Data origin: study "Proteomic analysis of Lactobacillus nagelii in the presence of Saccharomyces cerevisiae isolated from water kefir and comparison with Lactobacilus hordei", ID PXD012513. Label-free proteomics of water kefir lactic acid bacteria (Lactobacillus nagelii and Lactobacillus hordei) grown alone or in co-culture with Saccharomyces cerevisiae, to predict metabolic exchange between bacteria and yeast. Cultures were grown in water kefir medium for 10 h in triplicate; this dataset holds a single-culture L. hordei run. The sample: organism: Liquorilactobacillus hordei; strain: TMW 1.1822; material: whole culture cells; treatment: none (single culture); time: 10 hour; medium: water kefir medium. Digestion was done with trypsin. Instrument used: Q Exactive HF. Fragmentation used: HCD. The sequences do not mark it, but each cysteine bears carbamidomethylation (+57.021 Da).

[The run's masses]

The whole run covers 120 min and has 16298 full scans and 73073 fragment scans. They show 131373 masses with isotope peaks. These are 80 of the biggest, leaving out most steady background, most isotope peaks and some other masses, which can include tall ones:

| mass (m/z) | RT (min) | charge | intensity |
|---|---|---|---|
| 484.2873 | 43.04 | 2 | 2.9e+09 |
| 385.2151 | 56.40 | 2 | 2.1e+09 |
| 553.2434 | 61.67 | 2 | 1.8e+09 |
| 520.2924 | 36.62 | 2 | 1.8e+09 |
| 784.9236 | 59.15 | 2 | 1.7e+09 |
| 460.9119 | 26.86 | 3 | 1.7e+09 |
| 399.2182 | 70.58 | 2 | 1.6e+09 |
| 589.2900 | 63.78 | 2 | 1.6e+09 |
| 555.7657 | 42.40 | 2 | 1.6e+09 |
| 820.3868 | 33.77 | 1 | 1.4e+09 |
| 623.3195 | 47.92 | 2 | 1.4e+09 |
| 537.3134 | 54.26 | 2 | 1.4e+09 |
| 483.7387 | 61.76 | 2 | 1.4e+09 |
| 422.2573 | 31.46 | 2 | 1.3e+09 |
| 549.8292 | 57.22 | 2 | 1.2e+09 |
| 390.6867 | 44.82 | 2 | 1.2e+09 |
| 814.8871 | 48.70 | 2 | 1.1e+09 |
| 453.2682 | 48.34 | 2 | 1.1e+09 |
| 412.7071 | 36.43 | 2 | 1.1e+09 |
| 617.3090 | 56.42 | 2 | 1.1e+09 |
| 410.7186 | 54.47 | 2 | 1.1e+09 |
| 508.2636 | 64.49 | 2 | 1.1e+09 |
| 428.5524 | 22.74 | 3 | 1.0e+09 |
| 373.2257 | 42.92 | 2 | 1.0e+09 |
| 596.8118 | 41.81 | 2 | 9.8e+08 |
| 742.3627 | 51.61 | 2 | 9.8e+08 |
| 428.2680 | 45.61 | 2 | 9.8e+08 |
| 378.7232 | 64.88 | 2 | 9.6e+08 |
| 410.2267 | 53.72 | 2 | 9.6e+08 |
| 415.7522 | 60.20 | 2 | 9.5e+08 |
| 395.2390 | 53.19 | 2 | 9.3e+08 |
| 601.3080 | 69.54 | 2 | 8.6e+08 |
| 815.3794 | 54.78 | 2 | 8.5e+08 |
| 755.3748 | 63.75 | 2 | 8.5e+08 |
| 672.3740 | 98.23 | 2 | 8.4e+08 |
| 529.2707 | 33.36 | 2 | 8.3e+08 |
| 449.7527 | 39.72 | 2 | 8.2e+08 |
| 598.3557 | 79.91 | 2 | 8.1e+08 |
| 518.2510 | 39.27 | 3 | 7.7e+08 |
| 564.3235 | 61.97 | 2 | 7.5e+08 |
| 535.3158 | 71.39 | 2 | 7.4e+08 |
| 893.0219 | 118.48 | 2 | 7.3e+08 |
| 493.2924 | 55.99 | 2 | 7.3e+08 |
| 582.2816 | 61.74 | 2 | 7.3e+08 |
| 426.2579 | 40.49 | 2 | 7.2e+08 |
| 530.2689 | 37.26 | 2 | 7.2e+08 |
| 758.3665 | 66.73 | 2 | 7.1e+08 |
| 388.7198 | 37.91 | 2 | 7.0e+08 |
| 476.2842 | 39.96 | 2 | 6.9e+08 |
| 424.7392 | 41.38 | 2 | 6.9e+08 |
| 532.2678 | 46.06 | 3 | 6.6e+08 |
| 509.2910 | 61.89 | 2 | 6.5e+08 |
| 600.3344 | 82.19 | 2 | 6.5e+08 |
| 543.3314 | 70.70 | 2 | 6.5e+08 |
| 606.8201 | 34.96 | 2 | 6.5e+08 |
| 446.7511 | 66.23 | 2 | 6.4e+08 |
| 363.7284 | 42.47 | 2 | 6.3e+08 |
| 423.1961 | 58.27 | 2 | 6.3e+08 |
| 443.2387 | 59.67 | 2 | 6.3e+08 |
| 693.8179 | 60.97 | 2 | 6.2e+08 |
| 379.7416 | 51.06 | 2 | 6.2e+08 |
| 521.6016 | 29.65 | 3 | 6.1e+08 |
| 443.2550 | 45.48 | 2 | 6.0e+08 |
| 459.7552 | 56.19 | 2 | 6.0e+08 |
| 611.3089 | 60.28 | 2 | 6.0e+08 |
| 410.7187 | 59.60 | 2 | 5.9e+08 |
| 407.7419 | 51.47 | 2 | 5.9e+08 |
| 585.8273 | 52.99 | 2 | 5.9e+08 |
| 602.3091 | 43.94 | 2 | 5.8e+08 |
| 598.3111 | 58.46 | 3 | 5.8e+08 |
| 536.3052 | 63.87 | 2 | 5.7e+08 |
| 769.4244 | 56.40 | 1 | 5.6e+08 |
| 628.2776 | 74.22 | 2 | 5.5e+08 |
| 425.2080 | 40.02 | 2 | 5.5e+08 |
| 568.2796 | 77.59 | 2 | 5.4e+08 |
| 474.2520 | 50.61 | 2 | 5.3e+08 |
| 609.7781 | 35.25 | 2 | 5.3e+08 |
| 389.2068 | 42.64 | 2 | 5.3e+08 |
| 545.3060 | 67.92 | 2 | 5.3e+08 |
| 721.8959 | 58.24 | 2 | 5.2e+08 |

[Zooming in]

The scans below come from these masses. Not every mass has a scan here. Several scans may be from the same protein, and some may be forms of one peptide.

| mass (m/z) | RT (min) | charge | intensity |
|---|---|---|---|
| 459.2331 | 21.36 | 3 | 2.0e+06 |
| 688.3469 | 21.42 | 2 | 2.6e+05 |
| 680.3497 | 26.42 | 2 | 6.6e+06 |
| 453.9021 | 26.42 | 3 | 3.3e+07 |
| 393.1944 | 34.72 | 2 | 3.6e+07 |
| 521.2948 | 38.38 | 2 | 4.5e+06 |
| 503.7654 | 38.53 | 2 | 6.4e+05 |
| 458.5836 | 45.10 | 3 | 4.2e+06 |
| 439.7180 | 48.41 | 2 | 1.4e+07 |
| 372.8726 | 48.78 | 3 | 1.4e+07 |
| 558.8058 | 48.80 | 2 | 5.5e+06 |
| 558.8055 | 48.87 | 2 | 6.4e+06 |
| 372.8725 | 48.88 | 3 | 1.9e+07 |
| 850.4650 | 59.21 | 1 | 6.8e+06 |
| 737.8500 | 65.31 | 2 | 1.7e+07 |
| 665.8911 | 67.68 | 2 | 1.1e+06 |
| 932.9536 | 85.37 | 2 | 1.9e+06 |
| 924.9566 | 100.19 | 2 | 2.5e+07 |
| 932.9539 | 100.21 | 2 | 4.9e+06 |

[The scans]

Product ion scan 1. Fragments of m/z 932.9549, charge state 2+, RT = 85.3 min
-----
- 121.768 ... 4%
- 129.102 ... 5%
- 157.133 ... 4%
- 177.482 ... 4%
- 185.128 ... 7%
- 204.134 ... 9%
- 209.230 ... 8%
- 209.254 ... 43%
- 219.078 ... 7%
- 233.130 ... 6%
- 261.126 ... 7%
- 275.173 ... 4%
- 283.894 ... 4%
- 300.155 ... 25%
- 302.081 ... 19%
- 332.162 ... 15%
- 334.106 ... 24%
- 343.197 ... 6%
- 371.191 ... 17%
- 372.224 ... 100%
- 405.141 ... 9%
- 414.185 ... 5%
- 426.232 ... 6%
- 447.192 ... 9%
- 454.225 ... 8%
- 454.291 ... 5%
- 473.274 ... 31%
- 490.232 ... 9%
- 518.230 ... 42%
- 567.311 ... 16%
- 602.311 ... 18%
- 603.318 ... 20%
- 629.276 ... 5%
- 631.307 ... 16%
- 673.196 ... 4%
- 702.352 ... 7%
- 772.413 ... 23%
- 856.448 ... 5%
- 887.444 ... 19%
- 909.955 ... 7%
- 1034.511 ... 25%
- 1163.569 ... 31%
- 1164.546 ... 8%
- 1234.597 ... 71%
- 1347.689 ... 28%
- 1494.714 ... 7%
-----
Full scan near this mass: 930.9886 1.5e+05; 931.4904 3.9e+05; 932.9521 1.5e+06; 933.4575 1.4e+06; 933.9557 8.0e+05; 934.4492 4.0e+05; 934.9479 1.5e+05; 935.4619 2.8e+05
Best candidate: LADAM(+15.99)IAEFDGLETPAGK
Confidence: 99%
Ions assigned: y1-18 129.102; a2 157.133; b2 185.128; y2 204.134; internal AM(+15.99) 219.078; internal M(+15.99)I-28 233.130; internal M(+15.99)I 261.126; y3 275.173; b3 300.155; internal AM(+15.99)I 332.162; internal DAM(+15.99) 334.106; a4 343.197; b4 371.191; y4 372.224; internal ADAM(+15.99) 405.141; internal DAM(+15.99)I 447.192; y5 473.274; a5 490.232; b5 518.230; b6-64 567.311; y6 602.311; a6 603.318; b6 631.307; b7 702.352; y8 772.413; y9 887.444; y10 1034.511; y11 1163.569; y12 1234.597; y13 1347.689; y14 1494.714

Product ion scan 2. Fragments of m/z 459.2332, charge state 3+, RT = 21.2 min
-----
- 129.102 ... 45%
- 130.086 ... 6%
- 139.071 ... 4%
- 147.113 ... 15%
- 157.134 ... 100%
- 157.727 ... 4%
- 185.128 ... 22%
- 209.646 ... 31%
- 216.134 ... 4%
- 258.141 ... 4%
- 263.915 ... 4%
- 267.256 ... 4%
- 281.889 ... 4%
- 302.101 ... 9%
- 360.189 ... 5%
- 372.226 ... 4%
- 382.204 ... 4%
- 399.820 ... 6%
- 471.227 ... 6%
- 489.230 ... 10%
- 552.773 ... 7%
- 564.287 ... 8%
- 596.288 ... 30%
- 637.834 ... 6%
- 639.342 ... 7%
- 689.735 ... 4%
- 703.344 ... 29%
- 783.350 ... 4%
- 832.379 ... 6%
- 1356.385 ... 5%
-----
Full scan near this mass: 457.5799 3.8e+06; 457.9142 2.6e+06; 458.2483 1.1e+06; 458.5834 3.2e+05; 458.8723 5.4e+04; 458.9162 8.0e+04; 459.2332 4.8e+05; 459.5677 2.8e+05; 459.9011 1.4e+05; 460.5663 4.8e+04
Best candidate: AISGSKEPM(+15.99)SPQK
Confidence: 99%
Ions assigned: y1-18 129.102; y1-17 130.086; y1 147.113; a2 157.134; b2 185.128; internal SK 216.134; y2-17 258.141; internal SGSK 360.189; y3 372.226; y10(2+) 552.773; y11-64(2+) 564.287; y11(2+) 596.288; y6-64 639.342; y6 703.344; y7 832.379

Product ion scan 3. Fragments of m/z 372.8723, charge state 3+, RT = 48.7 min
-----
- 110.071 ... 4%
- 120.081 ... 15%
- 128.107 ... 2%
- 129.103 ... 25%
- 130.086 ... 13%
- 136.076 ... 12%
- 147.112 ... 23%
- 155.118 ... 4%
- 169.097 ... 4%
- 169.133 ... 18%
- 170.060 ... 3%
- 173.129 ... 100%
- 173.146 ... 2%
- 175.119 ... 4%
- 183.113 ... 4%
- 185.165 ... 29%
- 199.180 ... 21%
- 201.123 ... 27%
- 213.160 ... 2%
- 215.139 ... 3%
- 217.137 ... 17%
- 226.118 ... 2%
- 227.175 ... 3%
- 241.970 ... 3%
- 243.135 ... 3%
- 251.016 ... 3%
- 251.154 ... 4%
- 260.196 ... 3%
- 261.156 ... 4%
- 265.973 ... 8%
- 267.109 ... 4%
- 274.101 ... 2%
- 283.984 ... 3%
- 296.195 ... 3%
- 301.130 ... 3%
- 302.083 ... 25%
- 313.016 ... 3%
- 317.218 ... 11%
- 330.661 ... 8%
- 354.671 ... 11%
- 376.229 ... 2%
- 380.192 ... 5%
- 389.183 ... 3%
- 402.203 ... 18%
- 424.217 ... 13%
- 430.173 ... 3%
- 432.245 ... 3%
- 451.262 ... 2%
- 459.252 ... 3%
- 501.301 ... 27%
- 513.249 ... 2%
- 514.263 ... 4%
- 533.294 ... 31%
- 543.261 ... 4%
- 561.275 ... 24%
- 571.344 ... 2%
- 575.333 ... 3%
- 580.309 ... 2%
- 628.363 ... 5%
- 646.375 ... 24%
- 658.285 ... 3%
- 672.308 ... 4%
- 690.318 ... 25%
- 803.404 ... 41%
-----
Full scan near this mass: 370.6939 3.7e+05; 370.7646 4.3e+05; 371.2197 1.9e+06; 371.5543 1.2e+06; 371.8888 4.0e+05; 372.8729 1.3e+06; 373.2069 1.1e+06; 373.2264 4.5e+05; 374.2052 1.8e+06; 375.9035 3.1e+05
Best candidate: LSIIEHYNK
Confidence: 99%
Ions assigned: imm. H 110.071; y1-18 129.103; y1-17 130.086; imm. Y 136.076; y1 147.112; a2 173.129; b2-18 183.113; internal II-28 199.180; b2 201.123; internal IE-28 215.139; internal II 227.175; internal IE 243.135; y2 261.156; internal EH 267.109; b3-18 296.195; internal HY 301.130; internal IEH 380.192; y6(2+) 402.203; y3 424.217; internal EHY 430.173; y4 561.275; y5-18 672.308; y5 690.318; y6 803.404

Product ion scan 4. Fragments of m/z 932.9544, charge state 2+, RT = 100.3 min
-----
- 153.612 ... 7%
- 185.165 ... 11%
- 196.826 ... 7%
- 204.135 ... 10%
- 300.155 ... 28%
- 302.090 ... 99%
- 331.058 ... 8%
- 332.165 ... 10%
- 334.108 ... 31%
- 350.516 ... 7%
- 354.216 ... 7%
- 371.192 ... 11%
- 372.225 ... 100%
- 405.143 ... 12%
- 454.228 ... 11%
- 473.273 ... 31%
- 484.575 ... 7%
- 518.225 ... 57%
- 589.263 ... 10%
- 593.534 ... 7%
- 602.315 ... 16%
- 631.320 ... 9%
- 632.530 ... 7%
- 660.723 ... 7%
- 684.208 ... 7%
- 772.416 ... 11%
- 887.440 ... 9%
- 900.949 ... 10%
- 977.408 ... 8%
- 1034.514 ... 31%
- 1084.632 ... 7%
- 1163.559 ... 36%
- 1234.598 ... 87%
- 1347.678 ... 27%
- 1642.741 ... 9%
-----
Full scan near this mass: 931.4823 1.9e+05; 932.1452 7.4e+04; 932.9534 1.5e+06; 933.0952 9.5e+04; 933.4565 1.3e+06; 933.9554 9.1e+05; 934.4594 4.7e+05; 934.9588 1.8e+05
The same precursor as scan 1, but 15 min later. Shared peaks include that scan's y5, y6, y8, y9, y10, y11, y12 and y13.
Best candidate: LADAM(+15.99)IAEFDGLETPAGK
Confidence: 99%
Ions assigned: y2 204.135; b3 300.155; internal AM(+15.99)I 332.165; internal DAM(+15.99) 334.108; y4-18 354.216; b4 371.192; y4 372.225; internal ADAM(+15.99) 405.143; b5-64 454.228; y5 473.273; b5 518.225; y6 602.315; b6 631.320; y8 772.416; y9 887.440; prec-64(2+) 900.949; y10 1034.514; y11 1163.559; y12 1234.598; y13 1347.678

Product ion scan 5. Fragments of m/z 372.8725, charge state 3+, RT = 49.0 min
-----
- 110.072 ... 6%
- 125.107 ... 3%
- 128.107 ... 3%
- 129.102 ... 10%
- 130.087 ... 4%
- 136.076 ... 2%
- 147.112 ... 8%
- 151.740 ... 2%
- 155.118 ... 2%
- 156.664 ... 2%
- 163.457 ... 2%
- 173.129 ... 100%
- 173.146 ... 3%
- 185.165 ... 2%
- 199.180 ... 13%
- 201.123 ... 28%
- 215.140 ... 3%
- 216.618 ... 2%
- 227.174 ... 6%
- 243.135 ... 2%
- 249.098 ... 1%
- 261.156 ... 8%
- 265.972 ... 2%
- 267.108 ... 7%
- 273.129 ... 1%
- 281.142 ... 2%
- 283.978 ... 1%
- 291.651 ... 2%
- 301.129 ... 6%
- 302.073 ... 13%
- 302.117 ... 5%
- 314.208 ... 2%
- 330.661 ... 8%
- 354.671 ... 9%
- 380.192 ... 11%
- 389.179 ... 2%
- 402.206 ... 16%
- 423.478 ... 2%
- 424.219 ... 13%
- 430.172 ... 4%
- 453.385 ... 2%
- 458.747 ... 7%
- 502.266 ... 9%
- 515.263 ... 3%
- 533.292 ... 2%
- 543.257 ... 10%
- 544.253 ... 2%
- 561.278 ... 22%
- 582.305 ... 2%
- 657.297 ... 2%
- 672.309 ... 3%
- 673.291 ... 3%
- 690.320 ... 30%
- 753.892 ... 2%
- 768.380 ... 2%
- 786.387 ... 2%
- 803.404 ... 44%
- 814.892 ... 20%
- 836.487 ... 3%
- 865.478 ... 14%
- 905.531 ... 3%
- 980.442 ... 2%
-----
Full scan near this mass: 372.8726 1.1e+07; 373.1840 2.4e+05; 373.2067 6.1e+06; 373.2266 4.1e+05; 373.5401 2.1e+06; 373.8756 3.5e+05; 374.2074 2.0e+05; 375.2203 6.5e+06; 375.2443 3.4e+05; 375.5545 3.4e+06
Same precursor as scan 3 and at about the same time. Shared peaks include scan 3's b2, y1, y2, y3, y4, y5, y6 and y6(2+).
Best candidate: LSIIEHYNK
Confidence: 99%
Ions assigned: imm. H 110.072; y1-18 129.102; y1-17 130.087; imm. Y 136.076; y1 147.112; a2 173.129; internal II-28 199.180; b2 201.123; internal IE-28 215.140; internal II 227.174; internal IE 243.135; internal EH-18 249.098; y2 261.156; internal EH 267.108; y4(2+) 281.142; internal HY 301.129; b3 314.208; internal IEH 380.192; y6(2+) 402.206; y3 424.219; internal EHY 430.172; y7(2+) 458.747; y8(2+) 502.266; internal IEHY 543.257; y4-17 544.253; y4 561.278; y5-18 672.309; y5-17 673.291; y5 690.320; y6 803.404

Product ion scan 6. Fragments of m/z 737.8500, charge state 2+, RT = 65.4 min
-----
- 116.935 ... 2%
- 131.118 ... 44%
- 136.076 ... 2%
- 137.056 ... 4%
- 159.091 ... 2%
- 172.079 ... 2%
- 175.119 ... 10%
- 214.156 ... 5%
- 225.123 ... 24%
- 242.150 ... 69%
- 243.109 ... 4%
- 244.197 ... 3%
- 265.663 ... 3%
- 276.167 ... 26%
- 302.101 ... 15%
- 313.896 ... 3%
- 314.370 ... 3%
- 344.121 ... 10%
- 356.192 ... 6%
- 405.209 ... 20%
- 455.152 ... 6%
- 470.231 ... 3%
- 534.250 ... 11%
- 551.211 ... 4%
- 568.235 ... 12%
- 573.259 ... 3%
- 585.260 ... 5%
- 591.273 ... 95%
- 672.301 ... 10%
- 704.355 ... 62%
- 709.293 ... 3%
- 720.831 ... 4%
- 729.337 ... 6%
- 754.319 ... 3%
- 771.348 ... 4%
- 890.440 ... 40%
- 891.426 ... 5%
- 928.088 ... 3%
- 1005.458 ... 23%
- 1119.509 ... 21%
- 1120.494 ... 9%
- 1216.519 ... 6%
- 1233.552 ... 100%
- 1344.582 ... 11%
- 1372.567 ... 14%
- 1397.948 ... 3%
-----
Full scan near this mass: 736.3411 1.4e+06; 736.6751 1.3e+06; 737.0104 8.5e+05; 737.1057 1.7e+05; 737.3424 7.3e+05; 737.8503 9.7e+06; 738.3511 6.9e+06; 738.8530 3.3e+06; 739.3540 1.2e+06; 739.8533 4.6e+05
Best candidate: LQNNDWLGEETR
Confidence: 99%
Ions assigned: imm. W 159.091; y1 175.119; a2 214.156; b2-17 225.123; b2 242.150; internal QN 243.109; y2 276.167; internal NND 344.121; b3 356.192; y3 405.209; b4 470.231; y4 534.250; b5-17 568.235; y5-18 573.259; b5 585.260; y5 591.273; y11-18(2+) 672.301; y6 704.355; prec-17(2+) 729.337; b6-17 754.319; b6 771.348; y7 890.440; y8 1005.458; y9 1119.509; y10-17 1216.519; y10 1233.552; y11-17 1344.582

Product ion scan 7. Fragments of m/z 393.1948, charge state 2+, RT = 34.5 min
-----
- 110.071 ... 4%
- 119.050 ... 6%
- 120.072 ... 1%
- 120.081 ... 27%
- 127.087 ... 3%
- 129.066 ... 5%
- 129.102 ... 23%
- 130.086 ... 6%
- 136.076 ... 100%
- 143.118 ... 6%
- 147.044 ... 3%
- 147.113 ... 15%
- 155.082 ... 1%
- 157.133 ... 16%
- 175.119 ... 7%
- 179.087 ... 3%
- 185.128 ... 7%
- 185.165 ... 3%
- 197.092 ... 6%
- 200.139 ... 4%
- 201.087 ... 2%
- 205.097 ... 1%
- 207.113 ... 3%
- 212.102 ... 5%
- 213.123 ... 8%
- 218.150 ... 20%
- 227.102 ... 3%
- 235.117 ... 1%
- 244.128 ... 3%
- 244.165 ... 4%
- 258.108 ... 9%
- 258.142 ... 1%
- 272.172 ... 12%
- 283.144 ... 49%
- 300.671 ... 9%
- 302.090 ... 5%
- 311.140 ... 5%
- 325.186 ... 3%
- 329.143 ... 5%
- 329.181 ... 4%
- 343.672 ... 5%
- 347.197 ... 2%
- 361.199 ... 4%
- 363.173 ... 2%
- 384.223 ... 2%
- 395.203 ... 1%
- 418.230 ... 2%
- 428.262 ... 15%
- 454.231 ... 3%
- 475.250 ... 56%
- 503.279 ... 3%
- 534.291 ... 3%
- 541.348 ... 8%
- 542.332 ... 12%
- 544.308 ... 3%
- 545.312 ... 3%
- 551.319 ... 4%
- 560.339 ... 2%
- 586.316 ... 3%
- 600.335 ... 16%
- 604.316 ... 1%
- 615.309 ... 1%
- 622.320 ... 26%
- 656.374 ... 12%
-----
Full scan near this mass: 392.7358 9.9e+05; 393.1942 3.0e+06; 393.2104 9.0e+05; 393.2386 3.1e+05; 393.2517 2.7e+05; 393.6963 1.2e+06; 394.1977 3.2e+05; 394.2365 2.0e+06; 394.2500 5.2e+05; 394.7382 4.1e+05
Best candidate: YFGAEAK
Confidence: 99%
Ions assigned: imm. F 120.081; internal GA 129.066; y1-18 129.102; y1-17 130.086; imm. Y 136.076; y1 147.113; y2-18 200.139; internal AE 201.087; internal FG 205.097; y2 218.150; internal GAE 258.108; a2 283.144; b2 311.140; internal GAEA 329.143; y3-18 329.181; y3 347.197; y4 418.230; y5 475.250; y6 622.320

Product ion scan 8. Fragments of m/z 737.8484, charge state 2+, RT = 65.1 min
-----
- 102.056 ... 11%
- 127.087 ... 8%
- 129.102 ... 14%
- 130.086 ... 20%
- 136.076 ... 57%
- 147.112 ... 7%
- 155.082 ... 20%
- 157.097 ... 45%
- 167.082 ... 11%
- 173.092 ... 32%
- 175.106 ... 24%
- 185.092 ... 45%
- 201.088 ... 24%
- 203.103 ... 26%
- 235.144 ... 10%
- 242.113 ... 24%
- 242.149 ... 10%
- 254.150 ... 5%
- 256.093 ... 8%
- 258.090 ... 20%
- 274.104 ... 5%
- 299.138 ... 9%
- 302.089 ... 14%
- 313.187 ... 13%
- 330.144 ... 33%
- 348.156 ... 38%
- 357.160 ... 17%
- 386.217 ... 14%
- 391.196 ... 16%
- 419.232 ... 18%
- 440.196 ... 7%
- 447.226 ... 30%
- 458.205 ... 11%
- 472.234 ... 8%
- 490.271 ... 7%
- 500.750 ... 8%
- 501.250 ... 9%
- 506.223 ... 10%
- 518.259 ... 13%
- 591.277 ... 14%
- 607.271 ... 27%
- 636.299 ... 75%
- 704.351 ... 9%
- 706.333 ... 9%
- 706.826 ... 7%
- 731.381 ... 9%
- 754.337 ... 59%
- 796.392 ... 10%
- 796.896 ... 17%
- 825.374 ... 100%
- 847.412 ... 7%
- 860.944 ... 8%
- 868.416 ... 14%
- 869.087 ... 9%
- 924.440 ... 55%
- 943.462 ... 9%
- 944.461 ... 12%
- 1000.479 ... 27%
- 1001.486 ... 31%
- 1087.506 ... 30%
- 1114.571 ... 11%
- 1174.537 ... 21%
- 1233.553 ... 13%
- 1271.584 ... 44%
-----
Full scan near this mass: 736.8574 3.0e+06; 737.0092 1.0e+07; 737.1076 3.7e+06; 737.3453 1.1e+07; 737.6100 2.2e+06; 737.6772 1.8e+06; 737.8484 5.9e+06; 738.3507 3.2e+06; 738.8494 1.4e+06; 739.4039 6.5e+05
The same precursor as scan 6 and at about the same time. Shared peaks include scan 6's b2, y5, y6 and y10.
Best candidate: LQNNDWLGEETR
Confidence: 90%
Ions assigned: imm. E 102.056; b2 242.149; y5 591.277; y6 704.351; y10 1233.553

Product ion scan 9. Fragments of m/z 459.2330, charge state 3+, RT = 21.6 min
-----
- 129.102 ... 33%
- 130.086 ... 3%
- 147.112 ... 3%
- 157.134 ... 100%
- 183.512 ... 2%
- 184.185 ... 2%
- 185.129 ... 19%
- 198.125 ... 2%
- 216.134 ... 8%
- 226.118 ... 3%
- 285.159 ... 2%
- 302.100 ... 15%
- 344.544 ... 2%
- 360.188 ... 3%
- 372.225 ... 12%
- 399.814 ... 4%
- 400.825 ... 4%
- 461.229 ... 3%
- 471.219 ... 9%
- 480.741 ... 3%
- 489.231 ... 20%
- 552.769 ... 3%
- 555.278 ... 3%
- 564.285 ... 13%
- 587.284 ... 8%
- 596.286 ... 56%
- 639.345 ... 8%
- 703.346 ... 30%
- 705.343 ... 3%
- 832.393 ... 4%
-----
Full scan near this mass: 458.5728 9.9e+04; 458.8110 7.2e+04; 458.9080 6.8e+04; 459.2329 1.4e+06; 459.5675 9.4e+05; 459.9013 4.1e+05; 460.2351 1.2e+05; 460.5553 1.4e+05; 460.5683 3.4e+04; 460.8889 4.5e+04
The same precursor as scan 2 and at about the same time. The peaks in common include scan 2's b2, y1, y3, y6, y7, y10(2+) and y11(2+).
Best candidate: AISGSKEPM(+15.99)SPQK
Confidence: 99%
Ions assigned: y1-18 129.102; y1-17 130.086; y1 147.112; a2 157.134; b2 185.129; internal PQ-28 198.125; internal SK 216.134; internal PQ 226.118; internal SGSK 360.188; y3 372.225; y8(2+) 480.741; y10(2+) 552.769; y11-64(2+) 564.285; y11-18(2+) 587.284; y11(2+) 596.286; y6-64 639.345; y6 703.346; y7 832.393

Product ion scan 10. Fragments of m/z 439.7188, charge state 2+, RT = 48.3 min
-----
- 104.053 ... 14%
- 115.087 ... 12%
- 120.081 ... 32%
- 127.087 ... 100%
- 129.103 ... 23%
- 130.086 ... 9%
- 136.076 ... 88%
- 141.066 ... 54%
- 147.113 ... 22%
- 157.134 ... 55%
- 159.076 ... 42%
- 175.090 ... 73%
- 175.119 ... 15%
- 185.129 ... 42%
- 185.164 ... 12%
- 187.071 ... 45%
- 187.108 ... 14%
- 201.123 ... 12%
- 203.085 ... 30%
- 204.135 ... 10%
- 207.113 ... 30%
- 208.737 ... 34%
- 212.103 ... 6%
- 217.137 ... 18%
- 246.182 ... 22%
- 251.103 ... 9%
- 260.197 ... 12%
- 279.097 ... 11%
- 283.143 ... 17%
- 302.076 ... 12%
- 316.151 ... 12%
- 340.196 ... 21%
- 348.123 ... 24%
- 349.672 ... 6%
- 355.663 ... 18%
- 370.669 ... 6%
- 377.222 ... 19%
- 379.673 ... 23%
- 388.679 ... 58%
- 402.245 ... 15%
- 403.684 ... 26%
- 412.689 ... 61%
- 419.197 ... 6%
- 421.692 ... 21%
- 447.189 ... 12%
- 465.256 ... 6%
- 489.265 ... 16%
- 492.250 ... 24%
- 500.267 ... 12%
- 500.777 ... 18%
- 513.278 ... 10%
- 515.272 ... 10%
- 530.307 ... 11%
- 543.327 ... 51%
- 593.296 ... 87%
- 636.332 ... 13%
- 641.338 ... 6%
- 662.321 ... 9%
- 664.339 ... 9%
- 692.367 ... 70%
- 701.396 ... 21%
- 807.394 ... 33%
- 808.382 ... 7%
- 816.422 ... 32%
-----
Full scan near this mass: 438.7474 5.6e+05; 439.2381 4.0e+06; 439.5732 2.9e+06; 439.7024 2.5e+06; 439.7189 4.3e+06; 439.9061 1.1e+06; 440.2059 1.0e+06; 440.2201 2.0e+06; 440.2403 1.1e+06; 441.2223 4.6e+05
Best candidate: ADVTDMVK
Confidence: 99%
Ions assigned: imm. M 104.053; y1-18 129.103; y1-17 130.086; y1 147.113; a2 159.076; b2 187.071; y2 246.182; internal DVT 316.151; internal TDM 348.123; y3 377.222; internal VTDM 447.189; y4 492.250; y5 593.296; y6 692.367; y7 807.394

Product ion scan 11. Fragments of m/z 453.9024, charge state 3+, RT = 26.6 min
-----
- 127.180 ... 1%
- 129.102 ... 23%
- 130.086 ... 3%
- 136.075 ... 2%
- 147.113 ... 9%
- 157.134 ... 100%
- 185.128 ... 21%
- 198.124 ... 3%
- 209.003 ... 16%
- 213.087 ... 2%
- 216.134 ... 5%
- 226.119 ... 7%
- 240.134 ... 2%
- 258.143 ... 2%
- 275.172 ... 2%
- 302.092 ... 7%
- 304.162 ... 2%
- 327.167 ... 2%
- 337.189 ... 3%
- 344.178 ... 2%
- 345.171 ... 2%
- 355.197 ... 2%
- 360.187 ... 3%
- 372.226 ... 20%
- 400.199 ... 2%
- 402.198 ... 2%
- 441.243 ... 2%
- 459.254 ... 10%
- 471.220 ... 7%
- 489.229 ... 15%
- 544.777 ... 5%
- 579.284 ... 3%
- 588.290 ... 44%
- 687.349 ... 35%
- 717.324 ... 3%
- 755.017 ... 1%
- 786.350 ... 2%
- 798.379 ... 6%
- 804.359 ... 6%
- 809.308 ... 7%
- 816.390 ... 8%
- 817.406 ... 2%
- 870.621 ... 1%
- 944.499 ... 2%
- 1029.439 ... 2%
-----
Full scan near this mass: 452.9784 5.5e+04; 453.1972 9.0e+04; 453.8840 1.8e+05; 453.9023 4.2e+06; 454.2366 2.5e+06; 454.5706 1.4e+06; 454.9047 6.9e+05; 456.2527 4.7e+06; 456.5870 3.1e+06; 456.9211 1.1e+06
Relative to scan 9, the neutral mass is about 15.99 Da lighter. Shared peaks include scan 9's b2, y1 and y3. Shifted by that mass, divided by the ion's charge: that scan's y6 to 687.349, y7 to 816.390, y10(2+) to 544.777, y11(2+) to 588.290.
Best candidate: AISGSKEPMSPQK
Confidence: 99%
Ions assigned: y1-18 129.102; y1-17 130.086; y1 147.113; a2 157.134; b2 185.128; internal PQ-28 198.124; internal SK 216.134; internal PQ 226.119; y2-17 258.143; y2 275.172; y6(2+) 344.178; y3-17 355.197; internal SGSK 360.187; y3 372.226; internal GSKE 402.198; y4-18 441.243; y4 459.254; y10(2+) 544.777; y11-18(2+) 579.284; y11(2+) 588.290; y6 687.349; y7-18 798.379; y7 816.390; y8 944.499

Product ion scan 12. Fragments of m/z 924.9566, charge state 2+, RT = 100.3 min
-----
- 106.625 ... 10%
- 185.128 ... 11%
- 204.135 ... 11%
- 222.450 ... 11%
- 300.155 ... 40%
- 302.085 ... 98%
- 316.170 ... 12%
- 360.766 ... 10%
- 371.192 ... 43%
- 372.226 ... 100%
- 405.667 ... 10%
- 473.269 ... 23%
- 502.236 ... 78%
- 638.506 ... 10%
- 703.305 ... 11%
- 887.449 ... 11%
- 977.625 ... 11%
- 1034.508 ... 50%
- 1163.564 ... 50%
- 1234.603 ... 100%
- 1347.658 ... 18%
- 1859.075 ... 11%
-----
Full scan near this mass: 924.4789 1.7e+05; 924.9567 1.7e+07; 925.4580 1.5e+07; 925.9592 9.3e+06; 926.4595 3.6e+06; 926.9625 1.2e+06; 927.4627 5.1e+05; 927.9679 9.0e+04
Relative to scan 4, this peptide measures about 16.00 Da lighter. Recurring here: scan 4's y2, y4, y5, y9, y10, y11, y12 and y13. Moved by the same mass: that scan's b5 to 502.236.
Best candidate: LADAMIAEFDGLETPAGK
Confidence: 99%
Ions assigned: b2 185.128; y2 204.135; b3 300.155; internal AMI 316.170; b4 371.192; y4 372.226; y5 473.269; b5 502.236; y9 887.449; y10 1034.508; y11 1163.564; y12 1234.603; y13 1347.658

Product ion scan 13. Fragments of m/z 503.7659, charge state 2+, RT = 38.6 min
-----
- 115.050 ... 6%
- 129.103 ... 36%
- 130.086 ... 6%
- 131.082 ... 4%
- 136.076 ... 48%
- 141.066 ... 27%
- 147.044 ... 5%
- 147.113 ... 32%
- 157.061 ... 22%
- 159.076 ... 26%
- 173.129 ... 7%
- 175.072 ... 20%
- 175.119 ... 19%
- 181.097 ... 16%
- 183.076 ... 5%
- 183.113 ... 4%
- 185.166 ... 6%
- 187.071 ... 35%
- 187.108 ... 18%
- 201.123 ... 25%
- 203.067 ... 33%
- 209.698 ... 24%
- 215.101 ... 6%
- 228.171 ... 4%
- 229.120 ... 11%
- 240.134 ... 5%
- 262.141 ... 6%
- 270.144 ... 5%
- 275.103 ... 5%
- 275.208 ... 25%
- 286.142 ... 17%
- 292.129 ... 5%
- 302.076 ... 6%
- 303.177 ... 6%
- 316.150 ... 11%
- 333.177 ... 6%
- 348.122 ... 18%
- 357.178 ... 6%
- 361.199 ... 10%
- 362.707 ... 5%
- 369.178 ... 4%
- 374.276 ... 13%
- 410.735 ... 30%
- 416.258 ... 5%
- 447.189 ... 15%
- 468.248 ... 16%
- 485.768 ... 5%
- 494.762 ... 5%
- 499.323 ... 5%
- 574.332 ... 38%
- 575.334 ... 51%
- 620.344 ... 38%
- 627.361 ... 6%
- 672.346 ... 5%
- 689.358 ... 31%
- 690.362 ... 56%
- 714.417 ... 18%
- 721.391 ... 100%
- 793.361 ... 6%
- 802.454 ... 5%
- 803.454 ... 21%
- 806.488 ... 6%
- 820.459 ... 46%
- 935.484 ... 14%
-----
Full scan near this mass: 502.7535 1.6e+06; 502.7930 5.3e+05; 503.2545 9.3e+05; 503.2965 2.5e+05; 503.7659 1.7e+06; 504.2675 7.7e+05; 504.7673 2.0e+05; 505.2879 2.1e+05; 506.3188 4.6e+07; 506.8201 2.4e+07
Against scan 10, the neutral mass is about 128.09 Da heavier. The peaks in common include scan 10's b2 and y1. Shifted by that mass: scan 10's y2 to 374.276 (y3 here), y4 to 620.344 (y5 here), y5 to 721.391 (y6 here), y6 to 820.459 (y7 here), y7 to 935.484 (y8 here).
Best candidate: ADVTDMVKK
Confidence: 99%
Ions assigned: y1-18 129.103; y1-17 130.086; y1 147.113; a2 159.076; b2 187.071; y2 275.208; b3 286.142; internal DVT 316.150; internal TDM 348.122; y6(2+) 361.199; b4-18 369.178; y3 374.276; y7(2+) 410.735; internal VTDM 447.189; y8(2+) 468.248; prec-18(2+) 494.762; y5 620.344; y6 721.391; y7-18 802.454; y7 820.459; y8 935.484

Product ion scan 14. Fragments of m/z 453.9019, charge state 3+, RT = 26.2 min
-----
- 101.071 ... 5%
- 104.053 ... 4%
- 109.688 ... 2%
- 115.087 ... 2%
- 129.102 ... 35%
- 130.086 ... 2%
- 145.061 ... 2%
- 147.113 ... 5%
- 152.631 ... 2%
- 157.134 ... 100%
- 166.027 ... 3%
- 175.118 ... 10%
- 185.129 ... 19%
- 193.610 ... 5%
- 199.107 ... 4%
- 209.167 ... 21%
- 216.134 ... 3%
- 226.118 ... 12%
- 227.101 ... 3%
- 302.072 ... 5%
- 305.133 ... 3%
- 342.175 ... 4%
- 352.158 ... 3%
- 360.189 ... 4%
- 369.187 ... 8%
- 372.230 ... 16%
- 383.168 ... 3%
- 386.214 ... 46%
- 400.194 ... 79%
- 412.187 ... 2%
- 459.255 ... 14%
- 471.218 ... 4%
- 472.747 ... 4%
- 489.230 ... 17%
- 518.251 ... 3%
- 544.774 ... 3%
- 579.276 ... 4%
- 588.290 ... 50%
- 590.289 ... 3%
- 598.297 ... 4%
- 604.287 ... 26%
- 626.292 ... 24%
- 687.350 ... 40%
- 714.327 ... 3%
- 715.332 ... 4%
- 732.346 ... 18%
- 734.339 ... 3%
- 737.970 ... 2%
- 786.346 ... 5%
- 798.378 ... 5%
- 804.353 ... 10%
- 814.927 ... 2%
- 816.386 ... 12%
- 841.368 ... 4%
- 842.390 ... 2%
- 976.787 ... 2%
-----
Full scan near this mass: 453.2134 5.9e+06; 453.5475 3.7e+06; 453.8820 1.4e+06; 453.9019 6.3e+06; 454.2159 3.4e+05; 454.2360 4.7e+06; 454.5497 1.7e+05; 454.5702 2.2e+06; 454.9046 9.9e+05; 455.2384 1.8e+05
The same precursor as scan 11 and at about the same time. The peaks in common include scan 11's b2, y1, y4, y6, y7, y10(2+) and y11(2+).
Best candidate: AISGSKEPMSPQK
Confidence: 99%
Ions assigned: imm. Q 101.071; imm. M 104.053; y1-18 129.102; y1-17 130.086; internal SG 145.061; y1 147.113; a2 157.134; b2 185.129; internal EP-28 199.107; internal SK 216.134; internal PQ 226.118; internal EP 227.101; internal SGSK 360.189; y4 459.255; y8(2+) 472.747; y10(2+) 544.774; y11(2+) 588.290; b12-18(2+) 598.297; y6 687.350; y7-18 798.378; y7 816.386

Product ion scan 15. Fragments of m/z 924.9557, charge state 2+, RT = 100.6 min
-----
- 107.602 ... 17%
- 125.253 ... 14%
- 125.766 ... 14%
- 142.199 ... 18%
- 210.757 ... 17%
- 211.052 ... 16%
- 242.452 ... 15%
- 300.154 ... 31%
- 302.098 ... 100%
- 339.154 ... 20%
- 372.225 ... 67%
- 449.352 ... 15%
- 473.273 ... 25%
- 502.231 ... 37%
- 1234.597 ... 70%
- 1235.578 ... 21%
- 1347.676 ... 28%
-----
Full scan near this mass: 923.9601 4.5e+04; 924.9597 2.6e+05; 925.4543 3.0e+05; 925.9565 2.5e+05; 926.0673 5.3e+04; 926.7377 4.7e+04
Same precursor as scan 12 and at about the same time. Recurring here: scan 12's b3, b5, y4, y5, y12 and y13.
Best candidate: LADAMIAEFDGLETPAGK
Confidence: 90%
Ions assigned: b3 300.154; y4 372.225; y5 473.273; b5 502.231; y12 1234.597; y13 1347.676

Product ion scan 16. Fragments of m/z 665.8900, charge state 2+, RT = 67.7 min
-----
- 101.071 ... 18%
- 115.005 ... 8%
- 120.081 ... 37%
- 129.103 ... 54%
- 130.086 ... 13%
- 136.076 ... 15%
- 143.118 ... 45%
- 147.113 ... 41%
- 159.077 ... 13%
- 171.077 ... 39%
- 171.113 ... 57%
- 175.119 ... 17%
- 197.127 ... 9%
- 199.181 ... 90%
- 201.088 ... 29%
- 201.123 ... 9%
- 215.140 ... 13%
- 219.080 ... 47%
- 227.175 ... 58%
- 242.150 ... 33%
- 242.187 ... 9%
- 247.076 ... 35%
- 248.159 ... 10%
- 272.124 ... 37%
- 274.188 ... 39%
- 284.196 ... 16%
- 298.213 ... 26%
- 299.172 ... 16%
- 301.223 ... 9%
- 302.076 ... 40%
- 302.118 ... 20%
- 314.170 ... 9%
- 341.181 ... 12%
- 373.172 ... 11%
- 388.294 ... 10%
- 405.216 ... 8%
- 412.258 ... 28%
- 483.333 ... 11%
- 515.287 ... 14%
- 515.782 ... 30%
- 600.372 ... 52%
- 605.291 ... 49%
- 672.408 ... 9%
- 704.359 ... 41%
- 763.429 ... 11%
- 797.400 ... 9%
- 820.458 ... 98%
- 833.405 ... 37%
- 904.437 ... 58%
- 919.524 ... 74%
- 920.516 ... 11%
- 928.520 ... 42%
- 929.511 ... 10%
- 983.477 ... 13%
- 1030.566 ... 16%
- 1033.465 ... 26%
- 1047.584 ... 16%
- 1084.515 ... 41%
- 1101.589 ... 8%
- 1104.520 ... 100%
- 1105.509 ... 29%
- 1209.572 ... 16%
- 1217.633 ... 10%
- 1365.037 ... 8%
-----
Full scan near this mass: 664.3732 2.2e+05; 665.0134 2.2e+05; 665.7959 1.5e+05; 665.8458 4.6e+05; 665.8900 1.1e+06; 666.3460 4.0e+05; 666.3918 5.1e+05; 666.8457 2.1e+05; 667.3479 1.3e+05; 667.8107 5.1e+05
Best candidate: LGIQVGYPDKLK
Confidence: 99%
Ions assigned: imm. Q 101.071; y1-18 129.103; y1-17 130.086; imm. Y 136.076; a2 143.118; y1 147.113; b2 171.113; y2-18 242.187; b3 284.196; internal GIQ 299.172; internal PDK 341.181; y3 388.294; b4 412.258; y9-18(2+) 515.287; y9-17(2+) 515.782; y5 600.372; y6 763.429; y7 820.458; y8 919.524; y9-17 1030.566; y9 1047.584
Probable co-eluting peptide: ILAEAEVSEDVR, charge 2, m/z 665.85; its peaks: y1 175.119; b2 227.175; y2 274.188; b3 298.213; y5 605.291; y6 704.359; y7 833.405; y8 904.437; y10 1104.520

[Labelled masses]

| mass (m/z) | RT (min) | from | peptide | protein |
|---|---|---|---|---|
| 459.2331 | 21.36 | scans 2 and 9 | AISGSKEPM(+15.99)SPQK | Peptidase M13 (A0A3Q8CTP1) |
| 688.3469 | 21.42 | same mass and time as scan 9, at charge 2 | AISGSKEPM(+15.99)SPQK | Peptidase M13 (A0A3Q8CTP1) |
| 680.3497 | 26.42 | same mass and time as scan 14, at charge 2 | AISGSKEPMSPQK | Peptidase M13 (A0A3Q8CTP1) |
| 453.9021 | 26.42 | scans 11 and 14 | AISGSKEPMSPQK | Peptidase M13 (A0A3Q8CTP1) |
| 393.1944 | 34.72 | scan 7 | YFGAEAK | Peptidase M13 (A0A3Q8CTP1) |
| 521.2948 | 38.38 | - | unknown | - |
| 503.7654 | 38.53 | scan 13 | ADVTDMVKK | Peptidase M13 (A0A3Q8CTP1) |
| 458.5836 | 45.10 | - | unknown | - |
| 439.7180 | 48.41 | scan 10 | ADVTDMVK | Peptidase M13 (A0A3Q8CTP1) |
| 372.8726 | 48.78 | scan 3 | LSIIEHYNK | Peptidase M13 (A0A3Q8CTP1) |
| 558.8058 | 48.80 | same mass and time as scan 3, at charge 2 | LSIIEHYNK | Peptidase M13 (A0A3Q8CTP1) |
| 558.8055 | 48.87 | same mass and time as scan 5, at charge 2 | LSIIEHYNK | Peptidase M13 (A0A3Q8CTP1) |
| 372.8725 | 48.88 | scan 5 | LSIIEHYNK | Peptidase M13 (A0A3Q8CTP1) |
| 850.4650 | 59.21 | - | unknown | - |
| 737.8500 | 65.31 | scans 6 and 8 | LQNNDWLGEETR | Peptidase M13 (A0A3Q8CTP1) |
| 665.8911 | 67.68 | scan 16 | LGIQVGYPDKLK | Peptidase M13 (A0A3Q8CTP1) |
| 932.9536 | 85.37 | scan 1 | LADAM(+15.99)IAEFDGLETPAGK | Peptidase M13 (A0A3Q8CTP1) |
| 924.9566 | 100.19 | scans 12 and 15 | LADAMIAEFDGLETPAGK | Peptidase M13 (A0A3Q8CTP1) |
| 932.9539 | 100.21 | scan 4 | LADAM(+15.99)IAEFDGLETPAGK | Peptidase M13 (A0A3Q8CTP1) |

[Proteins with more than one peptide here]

- Scans 1, 2, 3, 4, 5, 6, 7, 8, 9, 10, 11, 12, 13, 14, 15 and 16: 8 peptides of Peptidase M13 (BSQ49_11725, A0A3Q8CTP1, Liquorilactobacillus hordei). These scans cover residues 303-315, 337-352, 361-372, 382-393, 416-424 and 517-534 of its 635 residues.